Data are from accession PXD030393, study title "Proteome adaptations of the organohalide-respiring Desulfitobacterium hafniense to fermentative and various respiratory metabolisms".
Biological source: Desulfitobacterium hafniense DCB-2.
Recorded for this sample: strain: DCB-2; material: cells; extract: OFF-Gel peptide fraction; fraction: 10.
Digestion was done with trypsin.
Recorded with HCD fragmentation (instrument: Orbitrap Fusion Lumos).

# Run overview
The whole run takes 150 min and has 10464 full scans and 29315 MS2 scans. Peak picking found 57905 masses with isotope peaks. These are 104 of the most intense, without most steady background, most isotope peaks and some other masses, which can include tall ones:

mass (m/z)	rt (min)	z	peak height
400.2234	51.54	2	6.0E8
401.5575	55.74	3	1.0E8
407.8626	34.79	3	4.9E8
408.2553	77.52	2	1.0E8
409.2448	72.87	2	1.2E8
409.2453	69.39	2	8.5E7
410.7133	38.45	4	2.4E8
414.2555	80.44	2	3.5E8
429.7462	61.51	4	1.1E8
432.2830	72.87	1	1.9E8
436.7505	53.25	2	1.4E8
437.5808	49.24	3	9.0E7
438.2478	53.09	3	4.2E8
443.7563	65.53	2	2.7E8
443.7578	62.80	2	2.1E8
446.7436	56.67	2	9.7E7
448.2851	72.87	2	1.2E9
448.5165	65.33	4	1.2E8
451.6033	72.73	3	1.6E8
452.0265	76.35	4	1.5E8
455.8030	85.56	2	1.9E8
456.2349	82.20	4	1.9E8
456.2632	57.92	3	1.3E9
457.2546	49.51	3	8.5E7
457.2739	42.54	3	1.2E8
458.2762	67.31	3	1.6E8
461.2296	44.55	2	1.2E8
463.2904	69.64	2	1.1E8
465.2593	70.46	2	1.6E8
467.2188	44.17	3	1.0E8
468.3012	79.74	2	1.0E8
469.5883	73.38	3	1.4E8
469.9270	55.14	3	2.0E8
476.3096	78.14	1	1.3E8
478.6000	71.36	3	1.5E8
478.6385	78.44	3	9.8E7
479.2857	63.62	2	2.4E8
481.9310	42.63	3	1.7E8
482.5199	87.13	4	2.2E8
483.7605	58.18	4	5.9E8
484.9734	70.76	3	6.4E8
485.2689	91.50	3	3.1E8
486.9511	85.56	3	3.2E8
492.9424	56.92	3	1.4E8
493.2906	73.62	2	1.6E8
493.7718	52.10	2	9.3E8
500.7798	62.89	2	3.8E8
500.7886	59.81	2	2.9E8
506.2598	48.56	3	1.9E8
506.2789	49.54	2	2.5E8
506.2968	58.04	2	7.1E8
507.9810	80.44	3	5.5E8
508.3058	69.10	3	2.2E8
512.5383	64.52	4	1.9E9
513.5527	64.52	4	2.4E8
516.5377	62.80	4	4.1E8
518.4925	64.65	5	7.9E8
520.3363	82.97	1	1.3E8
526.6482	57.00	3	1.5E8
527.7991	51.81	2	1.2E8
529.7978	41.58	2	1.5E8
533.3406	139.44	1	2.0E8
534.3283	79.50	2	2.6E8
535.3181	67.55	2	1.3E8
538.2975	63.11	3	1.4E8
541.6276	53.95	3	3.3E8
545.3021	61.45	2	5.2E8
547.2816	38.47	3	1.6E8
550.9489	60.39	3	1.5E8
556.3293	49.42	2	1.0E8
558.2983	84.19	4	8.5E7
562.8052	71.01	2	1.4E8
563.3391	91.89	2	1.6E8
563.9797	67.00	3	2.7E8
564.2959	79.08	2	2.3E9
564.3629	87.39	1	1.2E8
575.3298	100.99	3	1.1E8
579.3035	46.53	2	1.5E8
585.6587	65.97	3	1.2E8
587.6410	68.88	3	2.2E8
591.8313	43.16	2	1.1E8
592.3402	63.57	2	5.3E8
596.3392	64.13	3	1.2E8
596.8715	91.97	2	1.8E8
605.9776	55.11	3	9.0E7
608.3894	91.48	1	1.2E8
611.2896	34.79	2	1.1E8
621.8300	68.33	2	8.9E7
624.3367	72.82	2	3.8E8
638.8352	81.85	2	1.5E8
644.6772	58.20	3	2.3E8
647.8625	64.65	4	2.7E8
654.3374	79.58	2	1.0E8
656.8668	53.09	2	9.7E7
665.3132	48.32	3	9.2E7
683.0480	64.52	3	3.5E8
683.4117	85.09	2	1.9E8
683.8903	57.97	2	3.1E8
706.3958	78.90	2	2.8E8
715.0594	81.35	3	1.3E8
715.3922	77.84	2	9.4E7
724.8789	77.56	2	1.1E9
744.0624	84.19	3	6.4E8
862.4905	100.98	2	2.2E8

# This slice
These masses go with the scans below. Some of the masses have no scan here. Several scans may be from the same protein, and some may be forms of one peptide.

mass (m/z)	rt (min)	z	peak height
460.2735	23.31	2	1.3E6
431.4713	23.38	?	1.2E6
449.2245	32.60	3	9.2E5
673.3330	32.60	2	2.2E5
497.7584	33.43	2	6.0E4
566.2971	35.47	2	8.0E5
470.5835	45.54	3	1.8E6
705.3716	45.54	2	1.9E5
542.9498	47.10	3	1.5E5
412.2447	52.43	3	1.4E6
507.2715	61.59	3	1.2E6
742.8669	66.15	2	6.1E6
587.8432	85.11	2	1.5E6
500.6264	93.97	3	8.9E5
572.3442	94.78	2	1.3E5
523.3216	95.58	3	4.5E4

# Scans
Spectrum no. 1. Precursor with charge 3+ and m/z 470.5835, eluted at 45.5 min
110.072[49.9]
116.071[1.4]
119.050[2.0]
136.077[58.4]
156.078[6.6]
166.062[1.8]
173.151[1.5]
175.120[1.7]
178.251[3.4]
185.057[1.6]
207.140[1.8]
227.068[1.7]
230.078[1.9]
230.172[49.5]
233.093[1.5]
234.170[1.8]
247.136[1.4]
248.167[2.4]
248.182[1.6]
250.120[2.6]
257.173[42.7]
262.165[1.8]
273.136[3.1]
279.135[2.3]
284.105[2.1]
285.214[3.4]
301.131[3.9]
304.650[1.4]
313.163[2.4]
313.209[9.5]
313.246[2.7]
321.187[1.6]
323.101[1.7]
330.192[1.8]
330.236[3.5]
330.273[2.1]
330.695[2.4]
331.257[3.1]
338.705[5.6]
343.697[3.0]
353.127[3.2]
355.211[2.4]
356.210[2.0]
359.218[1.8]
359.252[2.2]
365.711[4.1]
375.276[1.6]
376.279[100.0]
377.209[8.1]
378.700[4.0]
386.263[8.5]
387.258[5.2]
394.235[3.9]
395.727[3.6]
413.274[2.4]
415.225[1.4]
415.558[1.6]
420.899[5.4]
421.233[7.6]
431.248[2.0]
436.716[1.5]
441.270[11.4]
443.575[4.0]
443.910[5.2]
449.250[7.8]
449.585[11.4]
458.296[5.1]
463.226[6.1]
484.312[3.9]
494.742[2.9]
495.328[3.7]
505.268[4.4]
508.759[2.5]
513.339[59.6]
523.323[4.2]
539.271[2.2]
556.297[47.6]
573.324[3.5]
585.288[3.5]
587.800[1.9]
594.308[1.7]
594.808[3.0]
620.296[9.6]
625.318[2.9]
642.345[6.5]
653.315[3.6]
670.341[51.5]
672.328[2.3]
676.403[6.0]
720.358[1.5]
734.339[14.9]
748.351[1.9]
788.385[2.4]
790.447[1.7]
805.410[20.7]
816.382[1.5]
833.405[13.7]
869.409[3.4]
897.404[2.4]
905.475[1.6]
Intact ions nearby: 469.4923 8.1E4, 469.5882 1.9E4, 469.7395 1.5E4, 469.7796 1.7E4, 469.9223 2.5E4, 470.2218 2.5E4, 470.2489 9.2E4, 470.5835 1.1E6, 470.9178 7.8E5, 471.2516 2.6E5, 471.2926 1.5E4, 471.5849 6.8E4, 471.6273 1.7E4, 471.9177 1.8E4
What each peak is:
ion	m/z
y1	376.28
y2	513.34
imm Y	136.08
b4-CH4SO	670.34
imm H	110.07
tag ion	230.17
b3-CH4SO	556.30
y2++	257.17
b4	734.34
b5-CH4SO	833.41
prec-CH4SO+++ iso1	449.59
b2-CH4SO	441.27
b3	620.30
b1	377.21
prec-CH4SO+++	449.25
y3	676.40
y3++	338.71
b2	505.27
int YH	301.13
y2-H2O	495.33
y4++	395.73
a5	869.41
int YH-CO	273.14
y6-NH3++	508.76
b5	897.40
y1-NH3	359.25
int DN	230.08
y3-NH3++	330.19
y4	790.45
y5	905.48
Proposed sequence: (tmt)-M(ox)QDNYHK(tmt), 0.99
Source protein: Transposase IS1634 family protein (Dhaf_1448, B8FNX6)

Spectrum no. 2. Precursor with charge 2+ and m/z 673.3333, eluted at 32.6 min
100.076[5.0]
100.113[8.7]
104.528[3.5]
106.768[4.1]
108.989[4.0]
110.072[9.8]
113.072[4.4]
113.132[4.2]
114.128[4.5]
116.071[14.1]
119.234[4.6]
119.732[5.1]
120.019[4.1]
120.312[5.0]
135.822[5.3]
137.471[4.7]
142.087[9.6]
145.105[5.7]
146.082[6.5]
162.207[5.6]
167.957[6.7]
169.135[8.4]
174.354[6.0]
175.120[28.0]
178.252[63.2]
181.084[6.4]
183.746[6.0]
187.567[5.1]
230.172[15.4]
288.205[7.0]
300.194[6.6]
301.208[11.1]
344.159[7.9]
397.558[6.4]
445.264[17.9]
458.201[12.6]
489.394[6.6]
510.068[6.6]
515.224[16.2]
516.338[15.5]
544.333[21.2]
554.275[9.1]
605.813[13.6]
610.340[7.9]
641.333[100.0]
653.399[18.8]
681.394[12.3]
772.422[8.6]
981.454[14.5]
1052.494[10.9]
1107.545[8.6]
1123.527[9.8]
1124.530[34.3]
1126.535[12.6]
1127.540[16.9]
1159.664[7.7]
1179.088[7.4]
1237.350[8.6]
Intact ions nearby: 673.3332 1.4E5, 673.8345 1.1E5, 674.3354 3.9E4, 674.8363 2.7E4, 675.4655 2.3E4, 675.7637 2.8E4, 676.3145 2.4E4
What each peak is:
ion	m/z
prec-CH4SO++	641.33
y1	175.12
b4	544.33
a5	653.40
b3	445.26
a4	516.34
tag ion	230.17
y9-CH4SO	981.45
b5	681.39
b1	301.21
imm H	110.07
b9-CH4SO	1107.55
Proposed sequence: (tmt)-ASGVHM(ox)NNDR, 0.90
Source protein: ABC transporter related (Dhaf_2830, B8FXD5)

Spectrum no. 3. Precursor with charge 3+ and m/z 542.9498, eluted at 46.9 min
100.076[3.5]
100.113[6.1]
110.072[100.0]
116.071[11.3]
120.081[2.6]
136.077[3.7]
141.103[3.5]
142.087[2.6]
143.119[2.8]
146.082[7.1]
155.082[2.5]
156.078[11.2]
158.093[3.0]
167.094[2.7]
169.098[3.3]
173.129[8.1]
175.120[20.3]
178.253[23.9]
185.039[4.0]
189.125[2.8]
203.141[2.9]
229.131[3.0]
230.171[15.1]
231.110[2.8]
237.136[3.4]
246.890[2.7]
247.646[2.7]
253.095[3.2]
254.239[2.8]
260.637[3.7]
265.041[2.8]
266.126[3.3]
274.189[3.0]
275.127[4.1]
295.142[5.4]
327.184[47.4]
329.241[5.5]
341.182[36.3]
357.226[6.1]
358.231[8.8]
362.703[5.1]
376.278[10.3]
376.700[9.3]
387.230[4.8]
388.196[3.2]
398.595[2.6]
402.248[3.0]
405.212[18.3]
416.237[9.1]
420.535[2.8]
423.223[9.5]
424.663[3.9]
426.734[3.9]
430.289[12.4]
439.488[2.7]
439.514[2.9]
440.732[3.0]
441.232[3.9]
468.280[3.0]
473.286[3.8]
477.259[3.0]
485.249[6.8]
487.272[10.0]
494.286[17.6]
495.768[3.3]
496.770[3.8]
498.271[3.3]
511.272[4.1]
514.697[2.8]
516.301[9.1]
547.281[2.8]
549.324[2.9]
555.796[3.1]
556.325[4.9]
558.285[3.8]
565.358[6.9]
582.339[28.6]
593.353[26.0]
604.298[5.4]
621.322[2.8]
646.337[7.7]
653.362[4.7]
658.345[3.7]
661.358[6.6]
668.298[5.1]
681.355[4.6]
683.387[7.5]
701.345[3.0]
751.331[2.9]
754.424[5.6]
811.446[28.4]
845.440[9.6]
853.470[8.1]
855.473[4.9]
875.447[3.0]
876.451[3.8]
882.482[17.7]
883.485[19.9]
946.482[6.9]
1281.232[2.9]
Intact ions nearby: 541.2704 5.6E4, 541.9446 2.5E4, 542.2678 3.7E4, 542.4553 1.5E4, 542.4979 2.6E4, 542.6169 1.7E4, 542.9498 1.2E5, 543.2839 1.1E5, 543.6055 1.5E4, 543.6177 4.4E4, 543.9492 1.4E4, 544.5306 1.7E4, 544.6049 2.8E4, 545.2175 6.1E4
What each peak is:
ion	m/z
imm H	110.07
b5++	341.18
y5-CH4SO	582.34
y8-CH4SO	811.45
y1	175.12
y9-CH4SO iso1	883.49
b7++	405.21
y9-CH4SO	882.48
tag ion	230.17
b3	487.27
b6++	376.70
b2	416.24
y5	646.34
y6-CH4SO	683.39
y9	946.48
y7-CH4SO	754.42
b11-H2O++	604.30
a5	653.36
b5	681.36
int AGH	266.13
y1-NH3	158.09
y3	402.25
y8	875.45
b8++	440.73
Proposed sequence: (tmt)-GEAGHAGATPM(ox)NLR, 0.99
Source protein: Amidase, hydantoinase/carbamoylase family (Dhaf_1179, B8G122)

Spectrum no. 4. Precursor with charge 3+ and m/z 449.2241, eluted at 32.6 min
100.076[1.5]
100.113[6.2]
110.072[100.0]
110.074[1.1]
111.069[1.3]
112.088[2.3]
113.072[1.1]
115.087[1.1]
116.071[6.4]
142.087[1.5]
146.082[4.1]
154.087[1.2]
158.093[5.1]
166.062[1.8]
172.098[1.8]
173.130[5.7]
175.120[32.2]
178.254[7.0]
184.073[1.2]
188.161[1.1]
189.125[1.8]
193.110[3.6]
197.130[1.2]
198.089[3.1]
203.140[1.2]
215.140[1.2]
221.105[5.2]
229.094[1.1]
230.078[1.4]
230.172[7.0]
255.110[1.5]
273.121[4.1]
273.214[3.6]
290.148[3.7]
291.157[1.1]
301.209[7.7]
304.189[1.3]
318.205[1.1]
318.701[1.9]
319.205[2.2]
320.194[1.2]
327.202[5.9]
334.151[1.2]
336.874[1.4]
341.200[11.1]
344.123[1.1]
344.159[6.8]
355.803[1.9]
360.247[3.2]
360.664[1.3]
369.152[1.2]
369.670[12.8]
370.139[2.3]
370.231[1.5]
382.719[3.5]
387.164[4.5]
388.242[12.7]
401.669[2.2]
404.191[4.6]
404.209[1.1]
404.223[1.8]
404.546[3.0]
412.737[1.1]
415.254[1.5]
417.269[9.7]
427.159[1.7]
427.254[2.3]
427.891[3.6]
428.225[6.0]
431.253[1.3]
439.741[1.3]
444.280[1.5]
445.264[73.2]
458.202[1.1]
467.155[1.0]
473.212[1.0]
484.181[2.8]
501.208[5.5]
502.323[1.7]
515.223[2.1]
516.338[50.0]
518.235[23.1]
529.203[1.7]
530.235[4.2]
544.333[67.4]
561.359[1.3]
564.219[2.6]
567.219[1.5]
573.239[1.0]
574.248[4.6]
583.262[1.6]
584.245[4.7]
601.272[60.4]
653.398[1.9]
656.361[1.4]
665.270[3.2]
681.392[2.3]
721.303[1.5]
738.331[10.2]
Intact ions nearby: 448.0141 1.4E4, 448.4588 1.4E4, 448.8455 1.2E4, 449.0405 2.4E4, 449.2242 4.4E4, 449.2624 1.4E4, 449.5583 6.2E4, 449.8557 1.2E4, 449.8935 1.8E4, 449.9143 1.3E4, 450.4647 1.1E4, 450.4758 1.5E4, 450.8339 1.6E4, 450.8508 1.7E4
Same neutral mass as scan 2, at another charge and at about the same time. Shared peaks include scan 2's b1, b3, b4, b5 and y1.
What each peak is:
ion	m/z
imm H	110.07
b3	445.26
b4	544.33
y5-CH4SO	601.27
a4	516.34
y1	175.12
y4	518.24
y6-CH4SO++	369.67
b2	388.24
b5++	341.20
y6-CH4SO	738.33
a3	417.27
b1	301.21
tag ion	230.17
y4-NH3	501.21
y1-NH3	158.09
y3	404.19
y3-NH3	387.16
y2-NH3	273.12
y2	290.15
prec-CH4SO+++	427.89
a1	273.21
y5	665.27
a2	360.25
imm R-NH3	112.09
b5	681.39
b3-H2O	427.25
y6++	401.67
a5	653.40
b2-H2O	370.23
int ND	230.08
int NN	229.09
int NND	344.12
Proposed sequence: (tmt)-ASGVHM(ox)NNDR, 0.99
Source protein: ABC transporter related (Dhaf_2830, B8FXD5)

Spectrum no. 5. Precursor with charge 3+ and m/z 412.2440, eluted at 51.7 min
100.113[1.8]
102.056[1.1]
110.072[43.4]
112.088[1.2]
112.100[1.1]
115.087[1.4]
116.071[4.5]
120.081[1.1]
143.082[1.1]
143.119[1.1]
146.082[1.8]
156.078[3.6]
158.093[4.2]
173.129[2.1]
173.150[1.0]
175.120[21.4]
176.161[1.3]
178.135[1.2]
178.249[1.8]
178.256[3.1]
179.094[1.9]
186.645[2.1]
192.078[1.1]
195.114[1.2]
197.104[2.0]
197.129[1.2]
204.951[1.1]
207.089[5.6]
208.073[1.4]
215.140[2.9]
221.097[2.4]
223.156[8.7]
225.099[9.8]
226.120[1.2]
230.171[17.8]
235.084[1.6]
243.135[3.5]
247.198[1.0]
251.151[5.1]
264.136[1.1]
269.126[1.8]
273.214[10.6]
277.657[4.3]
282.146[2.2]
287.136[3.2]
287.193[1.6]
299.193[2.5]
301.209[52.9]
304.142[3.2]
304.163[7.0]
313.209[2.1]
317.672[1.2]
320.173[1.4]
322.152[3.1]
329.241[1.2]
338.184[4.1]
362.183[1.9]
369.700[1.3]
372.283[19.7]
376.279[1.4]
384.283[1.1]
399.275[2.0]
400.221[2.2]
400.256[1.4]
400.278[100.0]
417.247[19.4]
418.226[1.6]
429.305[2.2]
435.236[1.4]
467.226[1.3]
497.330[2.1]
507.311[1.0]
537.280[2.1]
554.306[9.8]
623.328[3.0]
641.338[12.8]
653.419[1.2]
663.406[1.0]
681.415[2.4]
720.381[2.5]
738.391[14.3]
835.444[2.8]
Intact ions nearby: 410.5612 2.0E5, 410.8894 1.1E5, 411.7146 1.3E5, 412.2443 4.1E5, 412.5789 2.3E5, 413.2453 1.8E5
What each peak is:
ion	m/z
b2	400.28
b1	301.21
imm H	110.07
y1	175.12
a2	372.28
y3	417.25
tag ion	230.17
y6	738.39
y5	641.34
a1	273.21
int SH	225.10
y4	554.31
int HI-CO	223.16
y2	304.16
int SH-H2O	207.09
int HI	251.15
y4++	277.66
y1-NH3	158.09
int SHI	338.18
int IE	243.14
int PSH-H2O	304.14
y2-NH3	287.14
int PSH	322.15
y5-H2O	623.33
int IE-CO	215.14
y7	835.44
y6-H2O	720.38
b5	681.42
int PPS	282.15
y3-NH3	400.22
b3	497.33
y4-NH3	537.28
int SH-CO	197.10
y7++	418.23
int PSHI	435.24
int SHI-H2O	320.17
y6++	369.70
int SHIE	467.23
a5	653.42
int PP	195.11
imm R-NH3	112.09
int VP	197.13
int PPS-H2O	264.14
imm E	102.06
b5-H2O	663.41
Proposed sequence: (tmt)-AVPPSHIER, 0.99
Source protein: Polysulphide reductase NrfD (Dhaf_4619, B8FXL9)

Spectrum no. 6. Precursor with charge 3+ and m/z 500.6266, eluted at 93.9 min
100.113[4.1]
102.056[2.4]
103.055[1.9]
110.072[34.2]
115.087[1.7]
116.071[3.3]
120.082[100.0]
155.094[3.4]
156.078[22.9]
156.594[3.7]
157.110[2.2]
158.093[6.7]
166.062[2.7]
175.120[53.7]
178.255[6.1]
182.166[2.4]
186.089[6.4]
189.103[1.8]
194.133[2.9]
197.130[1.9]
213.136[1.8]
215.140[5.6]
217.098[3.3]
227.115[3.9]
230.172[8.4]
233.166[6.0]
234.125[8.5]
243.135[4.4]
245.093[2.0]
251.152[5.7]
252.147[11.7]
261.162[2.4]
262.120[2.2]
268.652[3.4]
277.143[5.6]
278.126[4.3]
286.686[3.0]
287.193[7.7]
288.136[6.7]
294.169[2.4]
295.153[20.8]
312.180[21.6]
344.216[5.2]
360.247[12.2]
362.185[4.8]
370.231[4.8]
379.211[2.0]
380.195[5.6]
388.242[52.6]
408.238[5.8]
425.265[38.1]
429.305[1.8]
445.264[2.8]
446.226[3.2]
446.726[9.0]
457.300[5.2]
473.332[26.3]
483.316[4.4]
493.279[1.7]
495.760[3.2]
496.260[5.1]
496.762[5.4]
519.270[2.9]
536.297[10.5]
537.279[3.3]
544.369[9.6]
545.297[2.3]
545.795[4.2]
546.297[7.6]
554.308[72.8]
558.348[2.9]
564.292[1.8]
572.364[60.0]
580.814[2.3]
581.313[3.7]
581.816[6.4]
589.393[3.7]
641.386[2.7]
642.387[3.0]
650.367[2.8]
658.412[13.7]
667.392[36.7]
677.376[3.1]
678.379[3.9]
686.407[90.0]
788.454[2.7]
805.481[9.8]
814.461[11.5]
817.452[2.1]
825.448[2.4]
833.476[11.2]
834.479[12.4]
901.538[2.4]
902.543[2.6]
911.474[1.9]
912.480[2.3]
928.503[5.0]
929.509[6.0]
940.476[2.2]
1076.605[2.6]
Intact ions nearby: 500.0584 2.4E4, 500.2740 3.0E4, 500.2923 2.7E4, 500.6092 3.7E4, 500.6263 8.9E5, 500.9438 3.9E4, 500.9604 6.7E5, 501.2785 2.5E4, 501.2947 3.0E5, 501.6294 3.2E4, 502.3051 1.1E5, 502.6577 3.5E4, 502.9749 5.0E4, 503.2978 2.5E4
What each peak is:
ion	m/z
imm F	120.08
b5	686.41
y4	554.31
b4	572.36
y1	175.12
b2	388.24
y3	425.27
y5	667.39
imm H	110.07
a3	473.33
y2	312.18
y2-NH3	295.15
a5	658.41
a2	360.25
y6	814.46
b6	833.48
y4-H2O	536.30
a6	805.48
a4	544.37
int NF-CO	234.13
tag ion	230.17
b1	287.19
y1-NH3	158.09
int AN	186.09
int FL-CO	233.17
y7 iso1	929.51
y3-NH3	408.24
int IH	251.15
int TL	215.14
int EIH	380.20
y7	928.50
int EIH-H2O	362.19
b2-H2O	370.23
int LE	243.14
b3-H2O	483.32
y2++	156.59
y4-H2O++	268.65
y4-NH3	537.28
y5-NH3	650.37
y2-H2O	294.17
int FL	261.16
imm E	102.06
int NF	262.12
y1-H2O	157.11
y7-NH3	911.47
int TL-H2O	197.13
y3++	213.14
int LEIH	493.28
Proposed sequence: (tmt)-GTLANFLEIHR, 0.99
Source protein: Radical SAM domain protein (Dhaf_1782, B8FQD8)

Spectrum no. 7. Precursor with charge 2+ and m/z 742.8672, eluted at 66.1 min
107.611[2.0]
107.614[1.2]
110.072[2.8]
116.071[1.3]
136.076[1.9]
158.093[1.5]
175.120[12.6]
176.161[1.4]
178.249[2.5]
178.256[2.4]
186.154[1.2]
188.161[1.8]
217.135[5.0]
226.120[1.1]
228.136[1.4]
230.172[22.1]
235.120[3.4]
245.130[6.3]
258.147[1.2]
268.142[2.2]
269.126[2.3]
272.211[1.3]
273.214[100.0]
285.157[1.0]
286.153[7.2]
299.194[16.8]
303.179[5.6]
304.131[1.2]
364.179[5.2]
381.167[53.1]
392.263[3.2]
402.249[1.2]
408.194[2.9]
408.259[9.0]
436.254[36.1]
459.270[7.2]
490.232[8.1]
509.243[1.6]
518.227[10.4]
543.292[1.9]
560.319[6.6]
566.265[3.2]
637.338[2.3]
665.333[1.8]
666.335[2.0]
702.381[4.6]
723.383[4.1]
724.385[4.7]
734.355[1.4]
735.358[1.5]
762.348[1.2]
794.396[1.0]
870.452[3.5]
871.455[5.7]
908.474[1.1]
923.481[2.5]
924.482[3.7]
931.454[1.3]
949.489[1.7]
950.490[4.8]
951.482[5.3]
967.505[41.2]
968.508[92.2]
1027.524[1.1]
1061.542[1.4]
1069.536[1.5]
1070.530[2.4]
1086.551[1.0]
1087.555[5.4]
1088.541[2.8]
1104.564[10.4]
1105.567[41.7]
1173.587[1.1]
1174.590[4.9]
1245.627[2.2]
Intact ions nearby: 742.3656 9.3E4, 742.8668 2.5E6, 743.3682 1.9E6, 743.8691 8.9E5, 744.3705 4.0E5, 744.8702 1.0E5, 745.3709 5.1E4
What each peak is:
ion	m/z
b1	381.17
y8	967.51
tag ion	230.17
y1	175.12
b2	518.23
y9	1104.56
a2	490.23
y2-NH3	286.15
y4	459.27
y5	560.32
y2	303.18
y6	723.38
y7	870.45
int PFYTG	566.27
int PFY	408.19
imm H	110.07
y5-NH3	543.29
imm Y	136.08
int PFYTGV	665.33
y8-H2O	949.49
int PFYT	509.24
y1-NH3	158.09
prec-NH3++	734.36
b4	762.35
int TGV	258.15
y3	402.25
int GVQ	285.16
y9-H2O	1086.55
Proposed sequence: (tmt)-C(triox)HPFYTGVQR, 0.90
Source protein: Large ribosomal subunit protein bL31 (rpmE, B8FZ78)

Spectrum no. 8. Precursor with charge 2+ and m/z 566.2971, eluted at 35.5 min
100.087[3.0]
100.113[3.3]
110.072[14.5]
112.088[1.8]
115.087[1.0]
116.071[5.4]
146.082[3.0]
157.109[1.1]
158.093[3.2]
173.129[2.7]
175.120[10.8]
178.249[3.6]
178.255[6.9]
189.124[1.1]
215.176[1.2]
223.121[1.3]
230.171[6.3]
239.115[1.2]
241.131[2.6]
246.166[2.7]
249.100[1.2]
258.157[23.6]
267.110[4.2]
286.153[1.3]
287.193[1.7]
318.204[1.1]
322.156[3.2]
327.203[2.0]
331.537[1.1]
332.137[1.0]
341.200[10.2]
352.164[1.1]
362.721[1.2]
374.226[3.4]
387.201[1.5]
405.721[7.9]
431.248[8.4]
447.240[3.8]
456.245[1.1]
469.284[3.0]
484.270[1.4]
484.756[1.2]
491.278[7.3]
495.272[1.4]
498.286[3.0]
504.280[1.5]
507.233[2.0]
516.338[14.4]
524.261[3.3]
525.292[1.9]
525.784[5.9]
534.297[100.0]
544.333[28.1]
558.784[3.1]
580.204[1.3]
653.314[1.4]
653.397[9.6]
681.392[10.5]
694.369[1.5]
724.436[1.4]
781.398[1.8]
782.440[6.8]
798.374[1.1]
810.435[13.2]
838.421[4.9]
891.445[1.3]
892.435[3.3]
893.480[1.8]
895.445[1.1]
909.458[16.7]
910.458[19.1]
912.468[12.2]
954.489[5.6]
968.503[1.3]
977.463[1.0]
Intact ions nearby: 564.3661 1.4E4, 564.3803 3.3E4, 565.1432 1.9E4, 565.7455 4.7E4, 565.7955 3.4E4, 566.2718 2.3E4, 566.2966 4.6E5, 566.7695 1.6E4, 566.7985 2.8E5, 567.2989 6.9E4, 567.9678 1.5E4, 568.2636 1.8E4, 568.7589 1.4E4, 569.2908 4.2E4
What each peak is:
ion	m/z
prec-CH4SO++	534.30
b4	544.33
y2-CH4SO	258.16
imm H	110.07
a4	516.34
b6	810.44
y1	175.12
b5	681.39
b5++	341.20
a5	653.40
b3	431.25
b6++	405.72
a6	782.44
tag ion	230.17
b2	374.23
y4-CH4SO	524.26
y1-NH3	158.09
y2	322.16
imm R-NH3	112.09
y7-CH4SO	781.40
b1	287.19
y3-CH4SO	387.20
y6-CH4SO	694.37
y1-H2O	157.11
Proposed sequence: (tmt)-GSGIHEM(ox)R, 0.99
Source protein: Radical SAM domain protein (Dhaf_1782, B8FQD8)

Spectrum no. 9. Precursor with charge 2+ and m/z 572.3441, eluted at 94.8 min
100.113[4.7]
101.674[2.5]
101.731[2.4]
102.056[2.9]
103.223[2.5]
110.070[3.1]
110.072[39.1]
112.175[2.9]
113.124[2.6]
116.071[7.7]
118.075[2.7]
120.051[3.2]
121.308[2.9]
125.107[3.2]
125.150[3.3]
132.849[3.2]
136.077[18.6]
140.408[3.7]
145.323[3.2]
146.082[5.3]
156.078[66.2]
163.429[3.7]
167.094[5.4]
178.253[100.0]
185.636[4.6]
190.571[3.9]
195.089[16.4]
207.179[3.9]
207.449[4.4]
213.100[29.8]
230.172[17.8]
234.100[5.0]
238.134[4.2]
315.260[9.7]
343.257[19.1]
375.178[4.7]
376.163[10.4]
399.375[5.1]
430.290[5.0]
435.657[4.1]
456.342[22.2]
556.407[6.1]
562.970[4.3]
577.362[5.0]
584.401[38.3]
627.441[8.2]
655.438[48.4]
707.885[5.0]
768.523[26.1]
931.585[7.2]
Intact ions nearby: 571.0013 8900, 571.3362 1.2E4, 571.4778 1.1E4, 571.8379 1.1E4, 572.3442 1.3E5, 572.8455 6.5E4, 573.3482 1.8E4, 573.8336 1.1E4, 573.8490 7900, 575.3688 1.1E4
What each peak is:
ion	m/z
y1	156.08
b4	655.44
imm H	110.07
b3	584.40
y2	213.10
b5	768.52
b2	456.34
b1	343.26
imm Y	136.08
tag ion	230.17
y2-H2O	195.09
y3	376.16
a1	315.26
a4	627.44
b6	931.59
a3	556.41
Proposed sequence: (tmt)-IIQALYGH, 0.99
Source protein: DUF1638 domain-containing protein (Dhaf_4323, B8FUQ8)

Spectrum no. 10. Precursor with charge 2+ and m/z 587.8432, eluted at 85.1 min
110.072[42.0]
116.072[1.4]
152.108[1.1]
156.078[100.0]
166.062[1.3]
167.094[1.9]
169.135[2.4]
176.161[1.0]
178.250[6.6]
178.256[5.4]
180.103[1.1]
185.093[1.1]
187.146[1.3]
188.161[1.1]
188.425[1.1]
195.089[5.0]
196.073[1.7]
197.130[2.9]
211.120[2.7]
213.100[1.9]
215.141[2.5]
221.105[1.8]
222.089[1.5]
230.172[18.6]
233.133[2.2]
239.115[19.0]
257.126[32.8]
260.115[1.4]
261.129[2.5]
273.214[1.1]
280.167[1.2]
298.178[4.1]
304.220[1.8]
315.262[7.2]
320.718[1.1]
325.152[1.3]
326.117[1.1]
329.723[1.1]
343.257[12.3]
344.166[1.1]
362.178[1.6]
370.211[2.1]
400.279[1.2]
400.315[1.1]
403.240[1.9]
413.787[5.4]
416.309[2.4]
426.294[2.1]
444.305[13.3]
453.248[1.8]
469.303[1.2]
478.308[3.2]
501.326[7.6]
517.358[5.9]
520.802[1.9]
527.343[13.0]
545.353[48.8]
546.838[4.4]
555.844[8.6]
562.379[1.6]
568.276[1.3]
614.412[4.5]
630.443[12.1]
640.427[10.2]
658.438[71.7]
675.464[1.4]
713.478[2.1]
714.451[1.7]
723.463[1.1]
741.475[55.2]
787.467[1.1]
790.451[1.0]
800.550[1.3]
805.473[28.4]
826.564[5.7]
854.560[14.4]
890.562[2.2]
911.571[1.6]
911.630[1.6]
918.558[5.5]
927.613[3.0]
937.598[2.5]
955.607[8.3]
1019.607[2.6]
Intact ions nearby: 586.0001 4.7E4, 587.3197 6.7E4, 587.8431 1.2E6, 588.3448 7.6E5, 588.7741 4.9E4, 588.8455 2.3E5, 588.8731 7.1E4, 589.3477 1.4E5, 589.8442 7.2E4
What each peak is:
ion	m/z
y1	156.08
b4	658.44
b5-CH4SO	741.48
b3	545.35
imm H	110.07
y2	257.13
b5	805.47
y2-H2O	239.12
tag ion	230.17
b6-CH4SO	854.56
b2	444.31
b3-H2O	527.34
b1	343.26
a4	630.44
b4-H2O	640.43
prec-CH4SO++	555.84
b7-CH4SO	955.61
a1	315.26
a3	517.36
b6	918.56
int TL-H2O	197.13
b7	1019.61
int LM(ox)	261.13
int TL	215.14
a2	416.31
a6	890.56
int LM(ox)-CO	233.13
y3	370.21
b2-H2O	426.29
y4-CH4SO	453.25
int TLM(ox)	362.18
int TL-CO	187.15
int TLM(ox)-H2O	344.17
b5-H2O	787.47
Proposed sequence: (tmt)-LTTLM(ox)ITH, 0.99
Source protein: ABC transporter related (Dhaf_2830, B8FXD5)

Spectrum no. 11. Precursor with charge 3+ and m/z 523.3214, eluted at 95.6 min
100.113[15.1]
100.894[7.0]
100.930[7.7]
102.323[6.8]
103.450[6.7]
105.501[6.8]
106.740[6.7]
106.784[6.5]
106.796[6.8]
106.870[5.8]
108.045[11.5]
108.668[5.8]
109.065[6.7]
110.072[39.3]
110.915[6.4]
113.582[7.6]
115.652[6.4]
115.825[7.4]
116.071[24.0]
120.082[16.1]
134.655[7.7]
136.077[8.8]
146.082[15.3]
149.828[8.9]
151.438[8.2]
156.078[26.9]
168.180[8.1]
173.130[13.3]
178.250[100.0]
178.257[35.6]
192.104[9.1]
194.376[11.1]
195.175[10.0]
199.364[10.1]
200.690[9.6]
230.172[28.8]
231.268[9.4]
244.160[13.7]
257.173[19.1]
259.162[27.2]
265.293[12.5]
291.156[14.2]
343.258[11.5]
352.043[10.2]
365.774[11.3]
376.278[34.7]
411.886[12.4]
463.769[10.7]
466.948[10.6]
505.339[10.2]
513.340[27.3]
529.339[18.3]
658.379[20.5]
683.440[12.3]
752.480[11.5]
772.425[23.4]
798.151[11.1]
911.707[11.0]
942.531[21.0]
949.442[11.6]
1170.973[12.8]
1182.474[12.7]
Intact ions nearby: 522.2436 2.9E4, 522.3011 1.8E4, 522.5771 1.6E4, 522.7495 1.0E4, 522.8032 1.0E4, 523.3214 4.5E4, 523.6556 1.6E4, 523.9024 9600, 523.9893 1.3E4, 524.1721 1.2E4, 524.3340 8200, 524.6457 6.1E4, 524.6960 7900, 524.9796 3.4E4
What each peak is:
ion	m/z
imm H	110.07
y1	376.28
tag ion	230.17
y2	513.34
b4	772.43
b6	942.53
b3	658.38
y2++	257.17
b2	529.34
y4	683.44
b1	343.26
Proposed sequence: (tmt)-LWENLGLHK(tmt), 0.99
Source protein: a variant or close relative of Transposase IS1634 family protein (Dhaf_1448, B8FNX6)

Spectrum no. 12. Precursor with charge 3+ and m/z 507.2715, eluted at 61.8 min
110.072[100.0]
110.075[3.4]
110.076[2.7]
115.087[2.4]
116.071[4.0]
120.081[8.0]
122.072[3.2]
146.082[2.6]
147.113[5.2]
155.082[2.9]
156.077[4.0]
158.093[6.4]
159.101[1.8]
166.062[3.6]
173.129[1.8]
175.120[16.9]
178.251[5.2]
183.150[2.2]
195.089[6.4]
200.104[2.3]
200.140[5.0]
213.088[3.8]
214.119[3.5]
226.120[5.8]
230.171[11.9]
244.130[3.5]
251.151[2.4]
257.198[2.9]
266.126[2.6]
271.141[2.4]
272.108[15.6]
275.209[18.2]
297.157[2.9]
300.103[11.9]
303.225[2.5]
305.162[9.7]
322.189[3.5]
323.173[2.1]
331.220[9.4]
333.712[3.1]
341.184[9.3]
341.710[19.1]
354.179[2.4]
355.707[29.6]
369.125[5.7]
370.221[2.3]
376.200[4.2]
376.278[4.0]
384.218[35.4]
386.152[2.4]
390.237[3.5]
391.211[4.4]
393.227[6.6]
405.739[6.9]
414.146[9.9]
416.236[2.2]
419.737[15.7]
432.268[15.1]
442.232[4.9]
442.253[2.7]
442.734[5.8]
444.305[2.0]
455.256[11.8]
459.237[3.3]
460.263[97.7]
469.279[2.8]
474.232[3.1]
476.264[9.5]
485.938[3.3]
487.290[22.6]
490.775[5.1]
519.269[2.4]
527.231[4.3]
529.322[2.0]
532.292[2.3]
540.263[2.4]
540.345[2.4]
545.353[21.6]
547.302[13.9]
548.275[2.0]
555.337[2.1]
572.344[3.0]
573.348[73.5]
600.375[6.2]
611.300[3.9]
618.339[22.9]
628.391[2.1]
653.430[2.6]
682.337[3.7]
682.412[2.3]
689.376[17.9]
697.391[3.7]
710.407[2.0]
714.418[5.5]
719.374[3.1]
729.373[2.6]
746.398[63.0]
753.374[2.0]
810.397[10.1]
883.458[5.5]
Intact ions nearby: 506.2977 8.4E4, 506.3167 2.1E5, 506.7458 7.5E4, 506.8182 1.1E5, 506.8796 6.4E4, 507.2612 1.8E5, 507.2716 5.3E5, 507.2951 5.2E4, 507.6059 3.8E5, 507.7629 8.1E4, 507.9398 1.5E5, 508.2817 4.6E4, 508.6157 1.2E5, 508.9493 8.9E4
What each peak is:
ion	m/z
imm H	110.07
b2	460.26
b3	573.35
y8-CH4SO	746.40
b5++	384.22
b4++	355.71
y6-CH4SO	618.34
a3	545.35
y7-CH4SO	689.38
y1	175.12
b6++	419.74
a2	432.27
y5-CH4SO	547.30
tag ion	230.17
b7++	455.26
y8	810.40
y2-NH3	305.16
y4-CH4SO	476.26
b1	331.22
imm F	120.08
y3	393.23
y1-NH3	158.09
int HG	195.09
y9-CH4SO	883.46
b8++	490.78
y9-CH4SO++	442.23
y3-NH3	376.20
y5	611.30
y6	682.34
y2	322.19
int AAA	214.12
prec-CH4SO+++	485.94
y9++	474.23
b2-H2O	442.25
int HGA	266.13
a1	303.23
int GAAA	271.14
int IH	251.15
y4	540.26
int GAA	200.10
a4	682.41
b3-H2O	555.34
y7	753.37
b4	710.41
Proposed sequence: (tmt)-TEIHGAAAM(ox)AFR, 0.99
Source protein: Transposase IS1634 family protein (Dhaf_1448, B8FNX6)

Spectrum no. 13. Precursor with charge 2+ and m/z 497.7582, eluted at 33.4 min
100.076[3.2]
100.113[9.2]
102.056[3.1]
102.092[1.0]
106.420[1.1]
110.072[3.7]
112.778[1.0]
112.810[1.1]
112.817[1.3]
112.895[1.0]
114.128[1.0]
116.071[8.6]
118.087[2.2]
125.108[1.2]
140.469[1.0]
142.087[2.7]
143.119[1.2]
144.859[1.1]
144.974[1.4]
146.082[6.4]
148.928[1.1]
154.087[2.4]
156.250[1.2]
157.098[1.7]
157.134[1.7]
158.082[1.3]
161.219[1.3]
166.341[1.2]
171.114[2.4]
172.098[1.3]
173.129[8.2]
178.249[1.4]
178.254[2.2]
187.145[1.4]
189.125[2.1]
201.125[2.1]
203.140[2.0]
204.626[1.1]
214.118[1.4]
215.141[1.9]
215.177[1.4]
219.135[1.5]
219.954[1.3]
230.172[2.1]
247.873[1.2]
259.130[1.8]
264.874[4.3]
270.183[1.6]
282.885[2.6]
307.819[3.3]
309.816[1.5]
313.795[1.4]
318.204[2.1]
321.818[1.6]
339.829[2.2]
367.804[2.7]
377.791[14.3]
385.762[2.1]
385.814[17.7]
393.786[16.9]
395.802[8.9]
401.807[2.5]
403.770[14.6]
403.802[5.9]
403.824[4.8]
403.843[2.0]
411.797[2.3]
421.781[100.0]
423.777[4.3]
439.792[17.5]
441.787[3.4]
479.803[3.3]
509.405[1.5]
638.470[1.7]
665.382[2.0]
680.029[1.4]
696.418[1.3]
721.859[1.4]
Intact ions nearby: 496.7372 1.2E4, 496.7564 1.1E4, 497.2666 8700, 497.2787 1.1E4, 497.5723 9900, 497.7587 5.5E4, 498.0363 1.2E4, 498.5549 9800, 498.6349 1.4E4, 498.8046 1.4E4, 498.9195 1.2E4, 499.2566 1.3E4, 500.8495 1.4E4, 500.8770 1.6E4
What each peak is: -
Proposed sequence: unidentified

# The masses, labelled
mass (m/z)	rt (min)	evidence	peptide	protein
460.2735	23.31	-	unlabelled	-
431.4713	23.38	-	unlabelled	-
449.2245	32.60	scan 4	(tmt)-ASGVHM(ox)NNDR	ABC transporter related (B8FXD5)
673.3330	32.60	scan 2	(tmt)-ASGVHM(ox)NNDR	ABC transporter related (B8FXD5)
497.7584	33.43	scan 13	unlabelled	-
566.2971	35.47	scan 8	(tmt)-GSGIHEM(ox)R	Radical SAM domain protein (B8FQD8)
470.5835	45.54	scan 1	(tmt)-M(ox)QDNYHK(tmt)	Transposase IS1634 family protein (B8FNX6)
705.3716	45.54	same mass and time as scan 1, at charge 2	(tmt)-M(ox)QDNYHK(tmt)	Transposase IS1634 family protein (B8FNX6)
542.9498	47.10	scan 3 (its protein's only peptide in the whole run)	(tmt)-GEAGHAGATPM(ox)NLR	Amidase, hydantoinase/carbamoylase family (B8G122) (rests on one peptide)
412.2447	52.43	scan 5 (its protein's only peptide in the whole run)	(tmt)-AVPPSHIER	Polysulphide reductase NrfD (B8FXL9) (rests on one peptide)
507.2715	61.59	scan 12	(tmt)-TEIHGAAAM(ox)AFR	Transposase IS1634 family protein (B8FNX6)
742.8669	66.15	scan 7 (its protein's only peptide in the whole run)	(tmt)-C(triox)HPFYTGVQR	rpmE (rests on one peptide)
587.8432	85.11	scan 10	(tmt)-LTTLM(ox)ITH	ABC transporter related (B8FXD5)
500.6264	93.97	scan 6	(tmt)-GTLANFLEIHR	Radical SAM domain protein (B8FQD8)
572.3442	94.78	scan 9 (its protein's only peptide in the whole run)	(tmt)-IIQALYGH	DUF1638 domain-containing protein (B8FUQ8) (rests on one peptide)
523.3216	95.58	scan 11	(tmt)-LWENLGLHK(tmt)	a variant or close relative of Transposase IS1634 family protein (B8FNX6)

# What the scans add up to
- Scans 1, 11 and 12: 3 peptides of Transposase IS1634 family protein (Dhaf_1448, B8FNX6) or of its close relatives.
- Scans 2, 4 and 10: 2 peptides of ABC transporter related (Dhaf_2830, B8FXD5). These scans cover residues 200-207 and 251-260 of its 267 residues.
- Scans 6 and 8: 2 peptides of Radical SAM domain protein (Dhaf_1782, B8FQD8). These scans cover residues 14-24 and 265-272 of its 404 residues.